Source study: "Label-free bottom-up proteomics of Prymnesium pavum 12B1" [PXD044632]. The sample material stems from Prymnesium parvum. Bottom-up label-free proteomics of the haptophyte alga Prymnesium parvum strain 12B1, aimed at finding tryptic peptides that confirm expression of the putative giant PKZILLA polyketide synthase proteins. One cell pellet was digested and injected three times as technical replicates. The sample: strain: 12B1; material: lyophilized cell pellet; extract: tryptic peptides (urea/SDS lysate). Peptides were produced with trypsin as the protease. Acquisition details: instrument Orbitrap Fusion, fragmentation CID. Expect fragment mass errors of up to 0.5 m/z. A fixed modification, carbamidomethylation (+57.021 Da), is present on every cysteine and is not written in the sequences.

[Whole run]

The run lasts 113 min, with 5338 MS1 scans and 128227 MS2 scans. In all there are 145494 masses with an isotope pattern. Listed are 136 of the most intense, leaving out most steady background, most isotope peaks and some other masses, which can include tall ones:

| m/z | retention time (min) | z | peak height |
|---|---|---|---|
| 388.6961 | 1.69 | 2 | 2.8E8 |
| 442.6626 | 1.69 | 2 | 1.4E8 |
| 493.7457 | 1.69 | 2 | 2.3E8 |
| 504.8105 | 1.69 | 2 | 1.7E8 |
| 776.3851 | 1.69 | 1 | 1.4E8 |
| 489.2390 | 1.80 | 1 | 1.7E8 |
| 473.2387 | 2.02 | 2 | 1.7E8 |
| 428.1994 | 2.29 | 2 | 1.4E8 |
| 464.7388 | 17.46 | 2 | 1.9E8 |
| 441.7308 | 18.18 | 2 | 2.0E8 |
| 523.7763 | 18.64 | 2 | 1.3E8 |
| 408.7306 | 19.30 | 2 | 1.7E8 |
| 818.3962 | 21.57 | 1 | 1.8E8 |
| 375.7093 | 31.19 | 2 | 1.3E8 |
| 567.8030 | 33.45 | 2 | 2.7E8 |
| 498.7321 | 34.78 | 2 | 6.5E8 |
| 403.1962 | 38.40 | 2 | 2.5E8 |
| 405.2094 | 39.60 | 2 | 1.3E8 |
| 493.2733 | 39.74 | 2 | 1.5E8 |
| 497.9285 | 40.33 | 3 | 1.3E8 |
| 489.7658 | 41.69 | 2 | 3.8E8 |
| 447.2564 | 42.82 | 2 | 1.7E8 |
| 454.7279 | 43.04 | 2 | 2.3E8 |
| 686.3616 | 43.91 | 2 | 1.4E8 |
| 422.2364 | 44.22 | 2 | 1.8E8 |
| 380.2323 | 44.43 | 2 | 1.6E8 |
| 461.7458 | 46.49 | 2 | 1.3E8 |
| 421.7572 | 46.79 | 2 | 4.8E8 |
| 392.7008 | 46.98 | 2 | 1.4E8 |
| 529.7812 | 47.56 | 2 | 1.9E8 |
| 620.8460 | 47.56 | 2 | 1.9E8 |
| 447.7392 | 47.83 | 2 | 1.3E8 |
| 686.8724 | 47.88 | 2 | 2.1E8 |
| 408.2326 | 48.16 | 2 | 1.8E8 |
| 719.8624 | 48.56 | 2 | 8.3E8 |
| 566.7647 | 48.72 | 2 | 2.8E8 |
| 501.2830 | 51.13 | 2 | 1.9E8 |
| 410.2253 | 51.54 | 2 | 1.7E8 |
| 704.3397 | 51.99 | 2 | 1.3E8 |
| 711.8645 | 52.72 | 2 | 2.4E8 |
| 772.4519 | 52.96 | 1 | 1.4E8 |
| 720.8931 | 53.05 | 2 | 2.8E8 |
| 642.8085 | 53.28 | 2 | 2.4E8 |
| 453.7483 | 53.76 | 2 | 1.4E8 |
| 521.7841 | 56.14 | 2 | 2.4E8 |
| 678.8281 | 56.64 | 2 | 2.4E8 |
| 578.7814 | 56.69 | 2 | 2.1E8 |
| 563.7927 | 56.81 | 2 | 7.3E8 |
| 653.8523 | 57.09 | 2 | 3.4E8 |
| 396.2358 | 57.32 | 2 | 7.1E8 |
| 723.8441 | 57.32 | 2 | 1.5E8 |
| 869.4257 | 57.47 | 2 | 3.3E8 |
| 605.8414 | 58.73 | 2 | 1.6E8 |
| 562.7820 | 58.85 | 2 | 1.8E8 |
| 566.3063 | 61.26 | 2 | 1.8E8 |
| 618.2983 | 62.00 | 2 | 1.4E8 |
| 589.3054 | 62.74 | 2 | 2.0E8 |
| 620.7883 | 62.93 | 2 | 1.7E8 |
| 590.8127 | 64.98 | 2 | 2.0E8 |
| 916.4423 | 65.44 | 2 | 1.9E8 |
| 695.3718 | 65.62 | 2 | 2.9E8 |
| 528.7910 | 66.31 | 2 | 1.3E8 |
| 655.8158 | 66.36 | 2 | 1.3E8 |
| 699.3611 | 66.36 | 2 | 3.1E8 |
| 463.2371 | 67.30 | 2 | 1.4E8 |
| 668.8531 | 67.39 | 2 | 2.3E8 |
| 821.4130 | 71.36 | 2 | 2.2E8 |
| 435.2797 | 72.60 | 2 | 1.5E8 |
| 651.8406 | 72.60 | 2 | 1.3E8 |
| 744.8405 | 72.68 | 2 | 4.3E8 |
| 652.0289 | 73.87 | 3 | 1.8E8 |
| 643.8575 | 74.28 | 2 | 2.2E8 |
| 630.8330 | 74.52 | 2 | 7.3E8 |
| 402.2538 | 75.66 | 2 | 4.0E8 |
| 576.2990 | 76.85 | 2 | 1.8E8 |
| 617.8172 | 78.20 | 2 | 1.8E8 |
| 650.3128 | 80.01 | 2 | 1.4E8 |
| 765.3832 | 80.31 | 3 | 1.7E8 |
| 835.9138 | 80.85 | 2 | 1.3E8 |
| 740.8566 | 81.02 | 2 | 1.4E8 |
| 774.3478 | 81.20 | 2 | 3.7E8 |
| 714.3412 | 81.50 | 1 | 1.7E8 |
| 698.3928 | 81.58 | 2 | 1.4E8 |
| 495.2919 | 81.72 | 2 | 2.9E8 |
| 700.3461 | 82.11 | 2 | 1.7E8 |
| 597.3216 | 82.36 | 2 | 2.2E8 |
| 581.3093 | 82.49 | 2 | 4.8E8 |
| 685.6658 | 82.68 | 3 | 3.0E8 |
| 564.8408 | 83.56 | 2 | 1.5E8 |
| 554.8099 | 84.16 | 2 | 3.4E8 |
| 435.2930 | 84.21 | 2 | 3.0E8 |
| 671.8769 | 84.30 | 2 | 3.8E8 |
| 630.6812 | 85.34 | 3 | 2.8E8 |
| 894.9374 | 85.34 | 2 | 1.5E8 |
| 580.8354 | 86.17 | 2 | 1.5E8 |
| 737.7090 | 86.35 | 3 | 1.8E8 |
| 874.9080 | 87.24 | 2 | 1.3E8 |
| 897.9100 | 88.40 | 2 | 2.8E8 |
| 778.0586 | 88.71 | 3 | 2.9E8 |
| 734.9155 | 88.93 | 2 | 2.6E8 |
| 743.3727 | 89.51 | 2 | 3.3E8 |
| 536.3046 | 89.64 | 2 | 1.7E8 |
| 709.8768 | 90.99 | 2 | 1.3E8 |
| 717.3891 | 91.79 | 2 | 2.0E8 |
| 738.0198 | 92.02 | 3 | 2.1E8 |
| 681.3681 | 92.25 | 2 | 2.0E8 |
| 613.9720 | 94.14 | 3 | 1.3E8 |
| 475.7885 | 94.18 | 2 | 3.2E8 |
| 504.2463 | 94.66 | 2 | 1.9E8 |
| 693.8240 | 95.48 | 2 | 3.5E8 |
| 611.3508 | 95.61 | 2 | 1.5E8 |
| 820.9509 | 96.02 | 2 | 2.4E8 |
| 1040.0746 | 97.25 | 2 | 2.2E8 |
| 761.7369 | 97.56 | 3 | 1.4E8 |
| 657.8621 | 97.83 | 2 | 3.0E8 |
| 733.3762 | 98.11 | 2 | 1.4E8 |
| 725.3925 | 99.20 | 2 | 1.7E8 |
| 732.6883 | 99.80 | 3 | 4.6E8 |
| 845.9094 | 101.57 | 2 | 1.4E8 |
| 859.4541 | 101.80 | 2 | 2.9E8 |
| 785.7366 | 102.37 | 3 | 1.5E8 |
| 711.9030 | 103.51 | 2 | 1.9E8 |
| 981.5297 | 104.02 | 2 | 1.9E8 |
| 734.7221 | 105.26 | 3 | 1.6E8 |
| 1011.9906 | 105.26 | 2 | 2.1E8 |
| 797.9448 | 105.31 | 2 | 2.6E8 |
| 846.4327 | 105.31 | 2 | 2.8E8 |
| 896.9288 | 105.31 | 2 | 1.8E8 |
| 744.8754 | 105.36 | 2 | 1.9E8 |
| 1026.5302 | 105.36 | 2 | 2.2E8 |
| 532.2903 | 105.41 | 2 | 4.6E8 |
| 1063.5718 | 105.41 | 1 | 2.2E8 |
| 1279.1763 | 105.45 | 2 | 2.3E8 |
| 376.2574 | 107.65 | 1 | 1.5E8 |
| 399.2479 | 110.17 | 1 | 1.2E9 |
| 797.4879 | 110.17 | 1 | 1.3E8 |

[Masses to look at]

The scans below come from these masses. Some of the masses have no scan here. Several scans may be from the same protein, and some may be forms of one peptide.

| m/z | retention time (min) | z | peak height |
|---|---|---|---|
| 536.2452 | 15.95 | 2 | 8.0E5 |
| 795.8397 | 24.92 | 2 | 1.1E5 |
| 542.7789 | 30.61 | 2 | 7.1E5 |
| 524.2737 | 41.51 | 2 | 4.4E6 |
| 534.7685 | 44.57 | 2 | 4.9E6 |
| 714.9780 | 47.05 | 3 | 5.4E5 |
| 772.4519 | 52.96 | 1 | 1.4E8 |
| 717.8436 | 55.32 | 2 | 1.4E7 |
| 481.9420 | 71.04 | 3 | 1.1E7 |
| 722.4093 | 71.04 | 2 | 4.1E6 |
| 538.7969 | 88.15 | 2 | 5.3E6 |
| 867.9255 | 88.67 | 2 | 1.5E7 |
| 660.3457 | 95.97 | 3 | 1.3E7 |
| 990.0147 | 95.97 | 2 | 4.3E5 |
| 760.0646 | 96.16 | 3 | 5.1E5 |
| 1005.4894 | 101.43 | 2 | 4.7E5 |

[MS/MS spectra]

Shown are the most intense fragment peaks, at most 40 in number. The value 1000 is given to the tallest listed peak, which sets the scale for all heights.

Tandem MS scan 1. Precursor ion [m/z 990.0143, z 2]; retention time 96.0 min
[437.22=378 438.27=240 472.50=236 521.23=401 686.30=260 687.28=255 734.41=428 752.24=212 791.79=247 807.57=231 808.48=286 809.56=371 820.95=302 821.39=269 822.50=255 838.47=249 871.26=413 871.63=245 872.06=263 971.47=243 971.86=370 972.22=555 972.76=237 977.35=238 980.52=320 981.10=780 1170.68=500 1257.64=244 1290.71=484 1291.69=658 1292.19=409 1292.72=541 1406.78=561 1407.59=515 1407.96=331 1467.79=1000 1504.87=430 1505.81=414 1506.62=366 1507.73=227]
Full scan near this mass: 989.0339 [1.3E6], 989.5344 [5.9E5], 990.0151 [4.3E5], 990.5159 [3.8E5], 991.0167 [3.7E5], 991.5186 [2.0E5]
Match: LAIVDPLSGNQPLFSHDR (confidence 0.90)
From: asparagine synthase (glutamine-hydrolyzing) (AB1Y20_021799, A0AB34JMG7)
Fragment ions:
* 871.26 = y7
* 1170.68 = y10 +GNQ
* 1257.64 = y11 +S
* 686.30 = y12++ +L
* 1467.79 = y13 +P
* 734.41 = y13++
* 809.56 = b8
* 980.52 = b10 +GN
* 838.47 = a9
* 791.79 = y14++ or b8-H2O
* 981.10 = parent-H2O++

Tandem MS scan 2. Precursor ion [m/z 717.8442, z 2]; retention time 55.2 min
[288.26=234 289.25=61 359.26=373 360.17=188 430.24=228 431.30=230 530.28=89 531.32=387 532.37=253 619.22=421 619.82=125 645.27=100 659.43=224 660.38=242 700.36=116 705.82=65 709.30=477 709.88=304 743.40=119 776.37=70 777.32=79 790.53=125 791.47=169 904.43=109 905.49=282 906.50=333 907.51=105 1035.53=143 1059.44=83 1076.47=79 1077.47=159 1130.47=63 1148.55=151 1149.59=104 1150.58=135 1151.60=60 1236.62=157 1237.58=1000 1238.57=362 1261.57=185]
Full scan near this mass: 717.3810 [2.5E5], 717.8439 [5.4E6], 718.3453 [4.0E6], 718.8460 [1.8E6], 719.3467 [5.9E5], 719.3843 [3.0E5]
Match: VVSDEDMQTAALR (confidence 0.99)
From: asparagine synthase (glutamine-hydrolyzing) (AB1Y20_021799, A0AB34JMG7)
Fragment ions:
* 288.26 = y2 +LR
* 359.26 = y3 +A
* 430.24 = y4 +A
* 531.32 = y5 +T
* 659.43 = y6 +Q
* 790.53 = y7 +M
* 905.49 = y8 +D
* 1149.59 = y10 +DE
* 1236.62 = y11 +S
* 619.22 = y11++
* 530.28 = b5
* 645.27 = b6 +D
* 776.37 = b7 +M
* 904.43 = b8 +Q
* 1076.47 = b10 +TA
* 1059.44 = b10-NH3
* 1130.47 = b11-NH3
* 709.30 = parent-H2O++

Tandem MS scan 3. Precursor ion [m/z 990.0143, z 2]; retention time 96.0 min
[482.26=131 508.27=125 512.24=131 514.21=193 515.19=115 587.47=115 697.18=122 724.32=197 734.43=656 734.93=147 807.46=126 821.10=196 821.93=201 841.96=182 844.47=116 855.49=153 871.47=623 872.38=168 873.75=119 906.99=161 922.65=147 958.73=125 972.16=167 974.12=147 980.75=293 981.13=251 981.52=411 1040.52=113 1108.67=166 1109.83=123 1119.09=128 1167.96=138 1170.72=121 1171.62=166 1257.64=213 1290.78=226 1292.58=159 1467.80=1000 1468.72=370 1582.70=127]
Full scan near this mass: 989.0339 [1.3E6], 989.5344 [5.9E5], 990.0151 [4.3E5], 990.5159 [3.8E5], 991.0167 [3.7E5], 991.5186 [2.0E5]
Same precursor as scan 1 and at about the same time. Shared peaks include scan 1's y7, y10, y11, y13 and y13++.
Match: LAIVDPLSGNQPLFSHDR (confidence 0.90)
From: asparagine synthase (glutamine-hydrolyzing) (AB1Y20_021799, A0AB34JMG7)
Fragment ions:
* 514.21 = y4
* 871.47 = y7 +PLF
* 1170.72 = y10 +GNQ
* 1257.64 = y11 +S
* 1467.80 = y13 +PL
* 734.43 = y13++
* 1582.70 = y14 +D
* 512.24 = b5
* 1108.67 = b11
* 1290.78 = a13
* 981.13 = parent-H2O++
* 872.38 = y7 iso1
* 1109.83 = b11 iso1
* 1468.72 = y13 iso1

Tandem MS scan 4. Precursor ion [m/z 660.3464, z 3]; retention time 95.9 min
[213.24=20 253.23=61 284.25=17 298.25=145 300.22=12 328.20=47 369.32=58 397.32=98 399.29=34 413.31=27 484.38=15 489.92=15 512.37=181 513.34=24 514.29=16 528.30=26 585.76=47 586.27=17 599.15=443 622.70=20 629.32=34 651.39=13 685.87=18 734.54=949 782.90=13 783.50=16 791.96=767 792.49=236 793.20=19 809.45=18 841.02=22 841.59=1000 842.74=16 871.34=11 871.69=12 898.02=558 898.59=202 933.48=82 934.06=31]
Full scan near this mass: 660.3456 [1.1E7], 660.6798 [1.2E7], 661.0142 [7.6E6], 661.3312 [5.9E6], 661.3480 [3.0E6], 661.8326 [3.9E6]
Match: LAIVDPLSGNQPLFSHDR (confidence 0.99)
From: asparagine synthase (glutamine-hydrolyzing) (AB1Y20_021799, A0AB34JMG7)
Fragment ions:
* 585.76 = y10++
* 629.32 = y11++ +S
* 734.54 = y13++ +PL
* 791.96 = y14++ +D
* 528.30 = y14+++
* 841.59 = y15++ +V
* 898.02 = y16++ +I
* 599.15 = y16+++
* 933.48 = y17++ +A
* 298.25 = b3 +LAI
* 397.32 = b4 +V
* 512.37 = b5 +D
* 369.32 = a4
* 513.34 = b5 iso1

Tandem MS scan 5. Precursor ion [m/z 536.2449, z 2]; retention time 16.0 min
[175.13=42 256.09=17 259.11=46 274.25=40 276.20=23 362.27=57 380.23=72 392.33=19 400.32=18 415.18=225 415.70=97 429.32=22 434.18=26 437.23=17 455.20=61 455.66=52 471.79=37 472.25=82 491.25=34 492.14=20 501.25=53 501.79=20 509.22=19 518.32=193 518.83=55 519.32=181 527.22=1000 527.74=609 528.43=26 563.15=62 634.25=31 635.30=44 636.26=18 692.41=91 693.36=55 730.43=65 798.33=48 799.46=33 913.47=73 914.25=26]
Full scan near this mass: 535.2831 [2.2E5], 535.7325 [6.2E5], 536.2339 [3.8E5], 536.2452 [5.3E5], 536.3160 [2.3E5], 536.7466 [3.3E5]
Match: ELHEECVR (confidence 0.99)
From: asparagine synthase (glutamine-hydrolyzing) (AB1Y20_021799, A0AB34JMG7)
Fragment ions:
* 175.13 = y1 +R
* 274.25 = y2 +V
* 434.18 = y3 +C
* 692.41 = y5 +EE
* 415.18 = y6++ +H
* 471.79 = y7++ +L
* 380.23 = b3 +ELH
* 509.22 = b4 +E
* 798.33 = b6 +EC
* 362.27 = b3-H2O
* 491.25 = b4-H2O
* 527.22 = parent-H2O++

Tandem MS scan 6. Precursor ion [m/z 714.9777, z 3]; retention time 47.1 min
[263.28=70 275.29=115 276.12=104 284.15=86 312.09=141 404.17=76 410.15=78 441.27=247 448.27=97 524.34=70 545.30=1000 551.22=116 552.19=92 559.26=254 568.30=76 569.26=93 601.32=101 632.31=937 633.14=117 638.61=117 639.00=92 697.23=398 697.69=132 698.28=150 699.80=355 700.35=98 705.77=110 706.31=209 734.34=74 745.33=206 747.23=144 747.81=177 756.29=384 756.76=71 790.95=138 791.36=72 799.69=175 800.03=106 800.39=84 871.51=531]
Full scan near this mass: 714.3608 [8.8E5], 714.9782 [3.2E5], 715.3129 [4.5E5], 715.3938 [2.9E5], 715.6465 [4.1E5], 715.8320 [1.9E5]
Match: FANGHPDNETADELSPGDTR (confidence 0.90)
From: DNA-directed RNA polymerase subunit (AB1Y20_020353, A0AB34JXD5)
Fragment ions:
* 448.27 = y4
* 545.30 = y5 +P
* 632.31 = y6 +S
* 745.33 = y7 +L
* 699.80 = b13++
* 756.29 = b14++ +L
* 790.95 = b15-H2O++
* 799.69 = b15++ or y15-H2O++
* 633.14 = y6 iso1

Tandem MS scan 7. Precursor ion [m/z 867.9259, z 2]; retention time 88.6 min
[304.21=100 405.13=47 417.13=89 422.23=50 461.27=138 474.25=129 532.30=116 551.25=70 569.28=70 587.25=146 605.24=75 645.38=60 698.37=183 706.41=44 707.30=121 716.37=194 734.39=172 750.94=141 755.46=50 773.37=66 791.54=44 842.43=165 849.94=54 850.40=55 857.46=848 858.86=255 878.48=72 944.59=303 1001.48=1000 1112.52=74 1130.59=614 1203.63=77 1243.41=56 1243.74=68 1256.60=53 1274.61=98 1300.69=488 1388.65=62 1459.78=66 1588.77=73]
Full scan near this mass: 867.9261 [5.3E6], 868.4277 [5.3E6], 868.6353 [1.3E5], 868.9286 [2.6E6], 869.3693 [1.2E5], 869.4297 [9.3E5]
Match: SFSIGLEGSPDLANAEK (confidence 0.99)
From: asparagine synthase (glutamine-hydrolyzing) (AB1Y20_021799, A0AB34JMG7)
Fragment ions:
* 461.27 = y4
* 532.30 = y5 +A
* 645.38 = y6 +L
* 857.46 = y8 +PD
* 944.59 = y9 +S
* 1001.48 = y10 +G
* 1130.59 = y11 +E
* 1243.74 = y12 +L
* 1300.69 = y13 +G
* 707.30 = y14++ +I
* 750.94 = y15++ +S
* 605.24 = b6
* 734.39 = b7 +E
* 791.54 = b8 +G
* 878.48 = b9 +S
* 1203.63 = b12 +PDL
* 1274.61 = b13 +A
* 1388.65 = b14 +N
* 1459.78 = b15 +A
* 1588.77 = b16 +E
* 1112.52 = y11-H2O
* 698.37 = y14-H2O++
* 304.21 = b3-H2O
* 417.13 = b4-H2O
* 474.25 = b5-H2O
* 587.25 = b6-H2O
* 716.37 = b7-H2O
* 773.37 = b8-H2O
* 1256.60 = b13-H2O
* 706.41 = a7
* 850.40 = a9
* 858.86 = parent-H2O++

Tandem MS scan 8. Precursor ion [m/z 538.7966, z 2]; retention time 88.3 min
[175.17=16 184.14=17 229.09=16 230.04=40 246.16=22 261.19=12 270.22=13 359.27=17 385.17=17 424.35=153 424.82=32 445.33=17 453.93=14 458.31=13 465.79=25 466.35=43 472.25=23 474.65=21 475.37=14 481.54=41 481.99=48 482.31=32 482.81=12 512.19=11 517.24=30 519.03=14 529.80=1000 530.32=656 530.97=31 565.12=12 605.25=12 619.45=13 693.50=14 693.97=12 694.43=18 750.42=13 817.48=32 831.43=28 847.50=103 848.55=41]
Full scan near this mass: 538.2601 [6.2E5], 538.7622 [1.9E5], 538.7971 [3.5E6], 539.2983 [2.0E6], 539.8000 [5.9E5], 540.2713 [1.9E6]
Match: AGTPMFLLAR (confidence 0.99)
From: asparagine synthase (glutamine-hydrolyzing) (AB1Y20_021799, A0AB34JMG7)
Fragment ions:
* 246.16 = y2 +AR
* 359.27 = y3 +L
* 472.25 = y4 +L
* 847.50 = y7 +PMF
* 424.35 = y7++
* 230.04 = b3 +AGT
* 831.43 = b8
* 465.79 = y8-H2O++
* 529.80 = parent-H2O++
* 848.55 = y7 iso1

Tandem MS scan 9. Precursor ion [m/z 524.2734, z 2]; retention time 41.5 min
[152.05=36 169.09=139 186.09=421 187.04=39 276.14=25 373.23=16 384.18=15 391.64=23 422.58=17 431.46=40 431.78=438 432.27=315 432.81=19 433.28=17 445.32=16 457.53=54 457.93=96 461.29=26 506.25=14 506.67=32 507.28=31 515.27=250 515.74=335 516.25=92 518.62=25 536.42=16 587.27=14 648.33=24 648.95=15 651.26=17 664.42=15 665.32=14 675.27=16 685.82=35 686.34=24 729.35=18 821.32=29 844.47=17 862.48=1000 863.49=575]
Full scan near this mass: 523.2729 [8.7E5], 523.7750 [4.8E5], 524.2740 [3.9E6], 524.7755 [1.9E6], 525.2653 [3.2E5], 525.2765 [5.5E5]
Match: GQPTQFIEK (confidence 0.60)
From: asparagine synthase (glutamine-hydrolyzing) (AB1Y20_021799, A0AB34JMG7), if the peptide is right
Fragment ions:
* 276.14 = y2 +EK
* 862.48 = y7
* 431.78 = y7++
* 186.09 = b2 +GQ
* 169.09 = b2-NH3
* 515.74 = parent-H2O++
* 863.49 = y7 iso1

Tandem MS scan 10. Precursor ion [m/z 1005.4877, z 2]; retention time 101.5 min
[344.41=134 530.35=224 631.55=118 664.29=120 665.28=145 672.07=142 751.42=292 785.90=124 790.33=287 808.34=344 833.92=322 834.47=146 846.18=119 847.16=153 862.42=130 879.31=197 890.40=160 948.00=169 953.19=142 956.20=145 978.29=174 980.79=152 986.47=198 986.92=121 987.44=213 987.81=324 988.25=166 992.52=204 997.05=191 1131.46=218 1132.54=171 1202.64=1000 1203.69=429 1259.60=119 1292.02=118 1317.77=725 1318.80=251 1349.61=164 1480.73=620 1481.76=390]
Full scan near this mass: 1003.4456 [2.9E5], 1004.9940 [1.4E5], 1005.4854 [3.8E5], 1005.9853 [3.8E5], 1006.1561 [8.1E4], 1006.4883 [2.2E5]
Match: TEIWYDPIIQSSDSVEK (confidence 0.99)
From: DNA-directed RNA polymerase subunit (AB1Y20_020353, A0AB34JXD5)
Fragment ions:
* 664.29 = y6
* 751.42 = y7 +S
* 879.31 = y8 +Q
* 992.52 = y9 +I
* 1202.64 = y11 +PI
* 1317.77 = y12 +D
* 1480.73 = y13 +Y
* 833.92 = y14++ +W
* 890.40 = y15++ +I
* 344.41 = b3 +TEI
* 530.35 = b4 +W
* 808.34 = b6 +YD
* 1131.46 = b9 +PII
* 1259.60 = b10 +Q
* 862.42 = y8-NH3
* 790.33 = b6-H2O
* 665.28 = a5
* 1132.54 = b9 iso1
* 1203.69 = y11 iso1
* 1318.80 = y12 iso1
* 1481.76 = y13 iso1

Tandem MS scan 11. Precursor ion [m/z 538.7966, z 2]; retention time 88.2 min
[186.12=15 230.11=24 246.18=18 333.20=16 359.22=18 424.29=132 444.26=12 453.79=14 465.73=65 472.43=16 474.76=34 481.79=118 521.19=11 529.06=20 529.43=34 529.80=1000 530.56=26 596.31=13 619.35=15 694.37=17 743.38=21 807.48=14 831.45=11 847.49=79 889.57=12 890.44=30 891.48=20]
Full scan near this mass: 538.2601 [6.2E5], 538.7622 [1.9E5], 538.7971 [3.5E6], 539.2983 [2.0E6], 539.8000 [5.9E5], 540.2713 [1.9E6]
The same precursor as scan 8 and at about the same time. The peaks in common include that scan's b3, b8, y2, y3, y7 and y7++.
Match: AGTPMFLLAR (confidence 0.99)
From: asparagine synthase (glutamine-hydrolyzing) (AB1Y20_021799, A0AB34JMG7)
Fragment ions:
* 246.18 = y2 +AR
* 359.22 = y3 +L
* 847.49 = y7
* 424.29 = y7++
* 474.76 = y8++ +T
* 230.11 = b3 +AGT
* 831.45 = b8
* 465.73 = y8-H2O++
* 529.80 = parent-H2O++

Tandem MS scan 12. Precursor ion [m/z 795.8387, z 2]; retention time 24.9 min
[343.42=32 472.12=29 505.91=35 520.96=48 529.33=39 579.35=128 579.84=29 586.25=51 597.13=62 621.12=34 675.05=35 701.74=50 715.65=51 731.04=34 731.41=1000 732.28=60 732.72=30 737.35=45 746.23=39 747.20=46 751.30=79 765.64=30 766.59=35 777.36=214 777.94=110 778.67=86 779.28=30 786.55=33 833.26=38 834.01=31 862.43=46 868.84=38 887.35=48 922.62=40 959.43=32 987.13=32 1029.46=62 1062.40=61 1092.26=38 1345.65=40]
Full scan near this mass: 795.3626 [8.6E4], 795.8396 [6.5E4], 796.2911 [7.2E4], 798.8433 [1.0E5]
Match: ATTGACAADGEGEGAPR (confidence 0.90)
From: Protein kinase domain-containing protein (AB1Y20_000766, A0AB34K7K7)
Fragment ions:
* 529.33 = y5
* 586.25 = y6 +G
* 887.35 = y9 +DGE
* 1029.46 = y11 +AA
* 1062.40 = b12

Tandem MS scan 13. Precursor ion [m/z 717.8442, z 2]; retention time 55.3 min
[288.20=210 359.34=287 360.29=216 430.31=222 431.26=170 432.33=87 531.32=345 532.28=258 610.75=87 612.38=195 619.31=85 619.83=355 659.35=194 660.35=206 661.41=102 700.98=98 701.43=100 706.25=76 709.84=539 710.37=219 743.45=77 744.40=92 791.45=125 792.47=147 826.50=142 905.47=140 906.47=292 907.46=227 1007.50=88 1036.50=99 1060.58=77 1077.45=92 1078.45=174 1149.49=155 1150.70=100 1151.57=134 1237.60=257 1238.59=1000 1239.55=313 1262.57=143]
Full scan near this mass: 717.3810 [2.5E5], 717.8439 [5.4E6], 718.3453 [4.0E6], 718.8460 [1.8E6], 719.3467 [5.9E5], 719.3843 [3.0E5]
The same precursor as scan 2 and at about the same time. Recurring here: scan 2's y2, y3, y4, y5, y6, y8 and y10.
Match: VVSDEDMQTAALR (confidence 0.99)
From: asparagine synthase (glutamine-hydrolyzing) (AB1Y20_021799, A0AB34JMG7)
Fragment ions:
* 288.20 = y2 +LR
* 359.34 = y3 +A
* 430.31 = y4 +A
* 531.32 = y5 +T
* 659.35 = y6 +Q
* 905.47 = y8 +DM
* 1149.49 = y10 +DE

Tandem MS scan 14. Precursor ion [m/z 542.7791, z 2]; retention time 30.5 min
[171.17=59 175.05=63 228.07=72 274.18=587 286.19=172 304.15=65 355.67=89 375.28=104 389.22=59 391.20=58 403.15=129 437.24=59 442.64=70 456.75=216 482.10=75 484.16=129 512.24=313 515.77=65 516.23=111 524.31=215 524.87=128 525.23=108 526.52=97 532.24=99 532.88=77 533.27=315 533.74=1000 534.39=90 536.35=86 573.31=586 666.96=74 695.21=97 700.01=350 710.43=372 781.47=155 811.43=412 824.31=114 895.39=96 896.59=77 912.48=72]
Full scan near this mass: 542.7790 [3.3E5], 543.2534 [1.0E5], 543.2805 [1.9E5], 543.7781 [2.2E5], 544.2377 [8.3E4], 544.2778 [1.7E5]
Match: ATMAHGLEVR (confidence 0.99)
From: asparagine synthase (glutamine-hydrolyzing) (AB1Y20_021799, A0AB34JMG7)
Fragment ions:
* 175.05 = y1 +R
* 274.18 = y2 +V
* 403.15 = y3 +E
* 516.23 = y4 +L
* 573.31 = y5 +G
* 710.43 = y6 +H
* 355.67 = y6++
* 781.47 = y7 +A
* 391.20 = y7++
* 912.48 = y8 +M
* 456.75 = y8++
* 304.15 = b3 +ATM
* 375.28 = b4 +A
* 512.24 = b5 +H
* 811.43 = b8 +GLE
* 895.39 = y8-NH3
* 286.19 = b3-H2O
* 533.74 = parent-H2O++

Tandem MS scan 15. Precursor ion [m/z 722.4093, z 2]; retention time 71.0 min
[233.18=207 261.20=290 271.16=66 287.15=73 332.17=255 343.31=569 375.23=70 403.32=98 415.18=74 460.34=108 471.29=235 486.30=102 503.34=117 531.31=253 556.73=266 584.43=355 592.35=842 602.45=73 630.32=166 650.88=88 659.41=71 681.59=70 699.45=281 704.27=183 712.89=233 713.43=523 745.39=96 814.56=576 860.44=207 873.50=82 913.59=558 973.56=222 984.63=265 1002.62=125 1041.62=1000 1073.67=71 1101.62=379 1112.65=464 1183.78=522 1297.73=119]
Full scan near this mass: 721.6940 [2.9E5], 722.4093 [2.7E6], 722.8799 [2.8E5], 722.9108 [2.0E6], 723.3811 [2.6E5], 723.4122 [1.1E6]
Match: FLAAGAVDDLKPVK (confidence 0.99)
From: asparagine synthase (glutamine-hydrolyzing) (AB1Y20_021799, A0AB34JMG7)
Fragment ions:
* 343.31 = y3 +PVK
* 471.29 = y4 +K
* 584.43 = y5 +L
* 699.45 = y6 +D
* 814.56 = y7 +D
* 913.59 = y8 +V
* 984.63 = y9 +A
* 1041.62 = y10 +G
* 1112.65 = y11 +A
* 556.73 = y11++
* 1183.78 = y12 +A
* 592.35 = y12++
* 261.20 = b2 +FL
* 332.17 = b3 +A
* 403.32 = b4 +A
* 460.34 = b5 +G
* 531.31 = b6 +A
* 630.32 = b7 +V
* 745.39 = b8 +D
* 860.44 = b9 +D
* 973.56 = b10 +L
* 1101.62 = b11 +K
* 1297.73 = b13 +PV
* 681.59 = y6-H2O
* 233.18 = a2
* 375.23 = a4
* 503.34 = a6
* 602.45 = a7
* 1073.67 = a11
* 713.43 = parent-H2O++

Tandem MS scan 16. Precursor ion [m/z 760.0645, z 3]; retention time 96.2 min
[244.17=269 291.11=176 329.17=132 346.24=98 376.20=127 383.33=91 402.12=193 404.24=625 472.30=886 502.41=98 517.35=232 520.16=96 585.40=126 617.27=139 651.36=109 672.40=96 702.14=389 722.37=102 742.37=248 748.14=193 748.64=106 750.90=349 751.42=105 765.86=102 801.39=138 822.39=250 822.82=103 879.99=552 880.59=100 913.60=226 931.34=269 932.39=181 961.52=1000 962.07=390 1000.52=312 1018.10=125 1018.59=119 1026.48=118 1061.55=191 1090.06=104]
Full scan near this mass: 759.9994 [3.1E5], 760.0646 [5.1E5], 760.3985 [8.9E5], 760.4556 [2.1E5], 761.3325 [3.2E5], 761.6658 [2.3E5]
Match: VGSLYDLSAASLDGKESIPLSR (confidence 0.99)
From: Glutathione peroxidase (AB1Y20_016404, A0AB34ICM8)
Fragment ions:
* 472.30 = y4
* 585.40 = y5 +I
* 672.40 = y6 +S
* 801.39 = y7 +E
* 651.36 = y12++
* 722.37 = y14++ +AA
* 765.86 = y15++ +S
* 822.39 = y16++ +L
* 879.99 = y17++ +D
* 961.52 = y18++ +Y
* 1018.10 = y19++ +L
* 1061.55 = y20++ +S
* 1090.06 = y21++ +G
* 244.17 = b3 +VGS
* 520.16 = b5 +LY
* 617.27 = b6-H2O
* 1000.52 = b20-H2O++ or b20-NH3++

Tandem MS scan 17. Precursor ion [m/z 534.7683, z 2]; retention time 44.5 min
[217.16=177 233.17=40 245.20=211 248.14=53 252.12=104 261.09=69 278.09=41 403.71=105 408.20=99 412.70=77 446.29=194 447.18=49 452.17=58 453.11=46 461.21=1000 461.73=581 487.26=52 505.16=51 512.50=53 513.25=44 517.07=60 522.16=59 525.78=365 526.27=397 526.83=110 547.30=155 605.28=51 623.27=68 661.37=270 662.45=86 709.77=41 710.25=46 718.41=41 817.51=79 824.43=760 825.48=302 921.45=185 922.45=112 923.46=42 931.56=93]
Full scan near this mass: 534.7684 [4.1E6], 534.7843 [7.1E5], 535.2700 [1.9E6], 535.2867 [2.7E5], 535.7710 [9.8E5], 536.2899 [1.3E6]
Match: FPYNTPTTK (confidence 0.99)
From: asparagine synthase (glutamine-hydrolyzing) (AB1Y20_021799, A0AB34JMG7)
Fragment ions:
* 248.14 = y2 +TK
* 446.29 = y4 +PT
* 547.30 = y5 +T
* 661.37 = y6 +N
* 824.43 = y7 +Y
* 412.70 = y7++
* 921.45 = y8 +P
* 461.21 = y8++
* 245.20 = b2 +FP
* 408.20 = b3 +Y
* 522.16 = b4 +N
* 623.27 = b5 +T
* 922.45 = b8 +PTT
* 403.71 = y7-H2O++
* 505.16 = b4-NH3
* 605.28 = b5-H2O
* 217.16 = a2
* 525.78 = parent-H2O++
* 447.18 = y4 iso1
* 662.45 = y6 iso1
* 825.48 = y7 iso1
* 923.46 = b8 iso1

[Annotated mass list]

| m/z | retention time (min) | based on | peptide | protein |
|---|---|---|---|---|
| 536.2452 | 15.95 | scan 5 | ELHEECVR | asparagine synthase (glutamine-hydrolyzing) (A0AB34JMG7) |
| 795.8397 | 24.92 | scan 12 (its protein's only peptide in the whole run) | ATTGACAADGEGEGAPR | Protein kinase domain-containing protein (A0AB34K7K7) (rests on one peptide) |
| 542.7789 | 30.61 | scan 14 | ATMAHGLEVR | asparagine synthase (glutamine-hydrolyzing) (A0AB34JMG7) |
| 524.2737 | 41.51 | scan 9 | GQPTQFIEK (uncertain) | asparagine synthase (glutamine-hydrolyzing) (A0AB34JMG7), if the peptide is right |
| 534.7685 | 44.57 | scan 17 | FPYNTPTTK | asparagine synthase (glutamine-hydrolyzing) (A0AB34JMG7) |
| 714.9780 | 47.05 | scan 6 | FANGHPDNETADELSPGDTR | DNA-directed RNA polymerase subunit (A0AB34JXD5) |
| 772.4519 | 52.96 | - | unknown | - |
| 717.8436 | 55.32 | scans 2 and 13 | VVSDEDMQTAALR | asparagine synthase (glutamine-hydrolyzing) (A0AB34JMG7) |
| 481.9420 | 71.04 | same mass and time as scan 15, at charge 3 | FLAAGAVDDLKPVK | asparagine synthase (glutamine-hydrolyzing) (A0AB34JMG7) |
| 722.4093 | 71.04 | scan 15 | FLAAGAVDDLKPVK | asparagine synthase (glutamine-hydrolyzing) (A0AB34JMG7) |
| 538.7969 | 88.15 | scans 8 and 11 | AGTPMFLLAR | asparagine synthase (glutamine-hydrolyzing) (A0AB34JMG7) |
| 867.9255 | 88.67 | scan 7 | SFSIGLEGSPDLANAEK | asparagine synthase (glutamine-hydrolyzing) (A0AB34JMG7) |
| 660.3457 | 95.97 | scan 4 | LAIVDPLSGNQPLFSHDR | asparagine synthase (glutamine-hydrolyzing) (A0AB34JMG7) |
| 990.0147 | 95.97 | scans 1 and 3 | LAIVDPLSGNQPLFSHDR | asparagine synthase (glutamine-hydrolyzing) (A0AB34JMG7) |
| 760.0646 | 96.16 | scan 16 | VGSLYDLSAASLDGKESIPLSR | Glutathione peroxidase (A0AB34ICM8) |
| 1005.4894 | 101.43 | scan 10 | TEIWYDPIIQSSDSVEK | DNA-directed RNA polymerase subunit (A0AB34JXD5) |

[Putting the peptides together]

- Scans 1, 2, 3, 4, 5, 7, 8, 11, 13, 14, 15 and 17: 8 peptides of asparagine synthase (glutamine-hydrolyzing) (AB1Y20_021799, A0AB34JMG7). These scans cover residues 95-112, 299-329, 369-378, 412-419, 435-444 and 523-544 of its 610 residues. Scan 9 may belong here too.
- Scans 6 and 10: 2 peptides of DNA-directed RNA polymerase subunit (AB1Y20_020353, A0AB34JXD5). These scans cover residues 572-591 and 1149-1165 of its 1635 residues.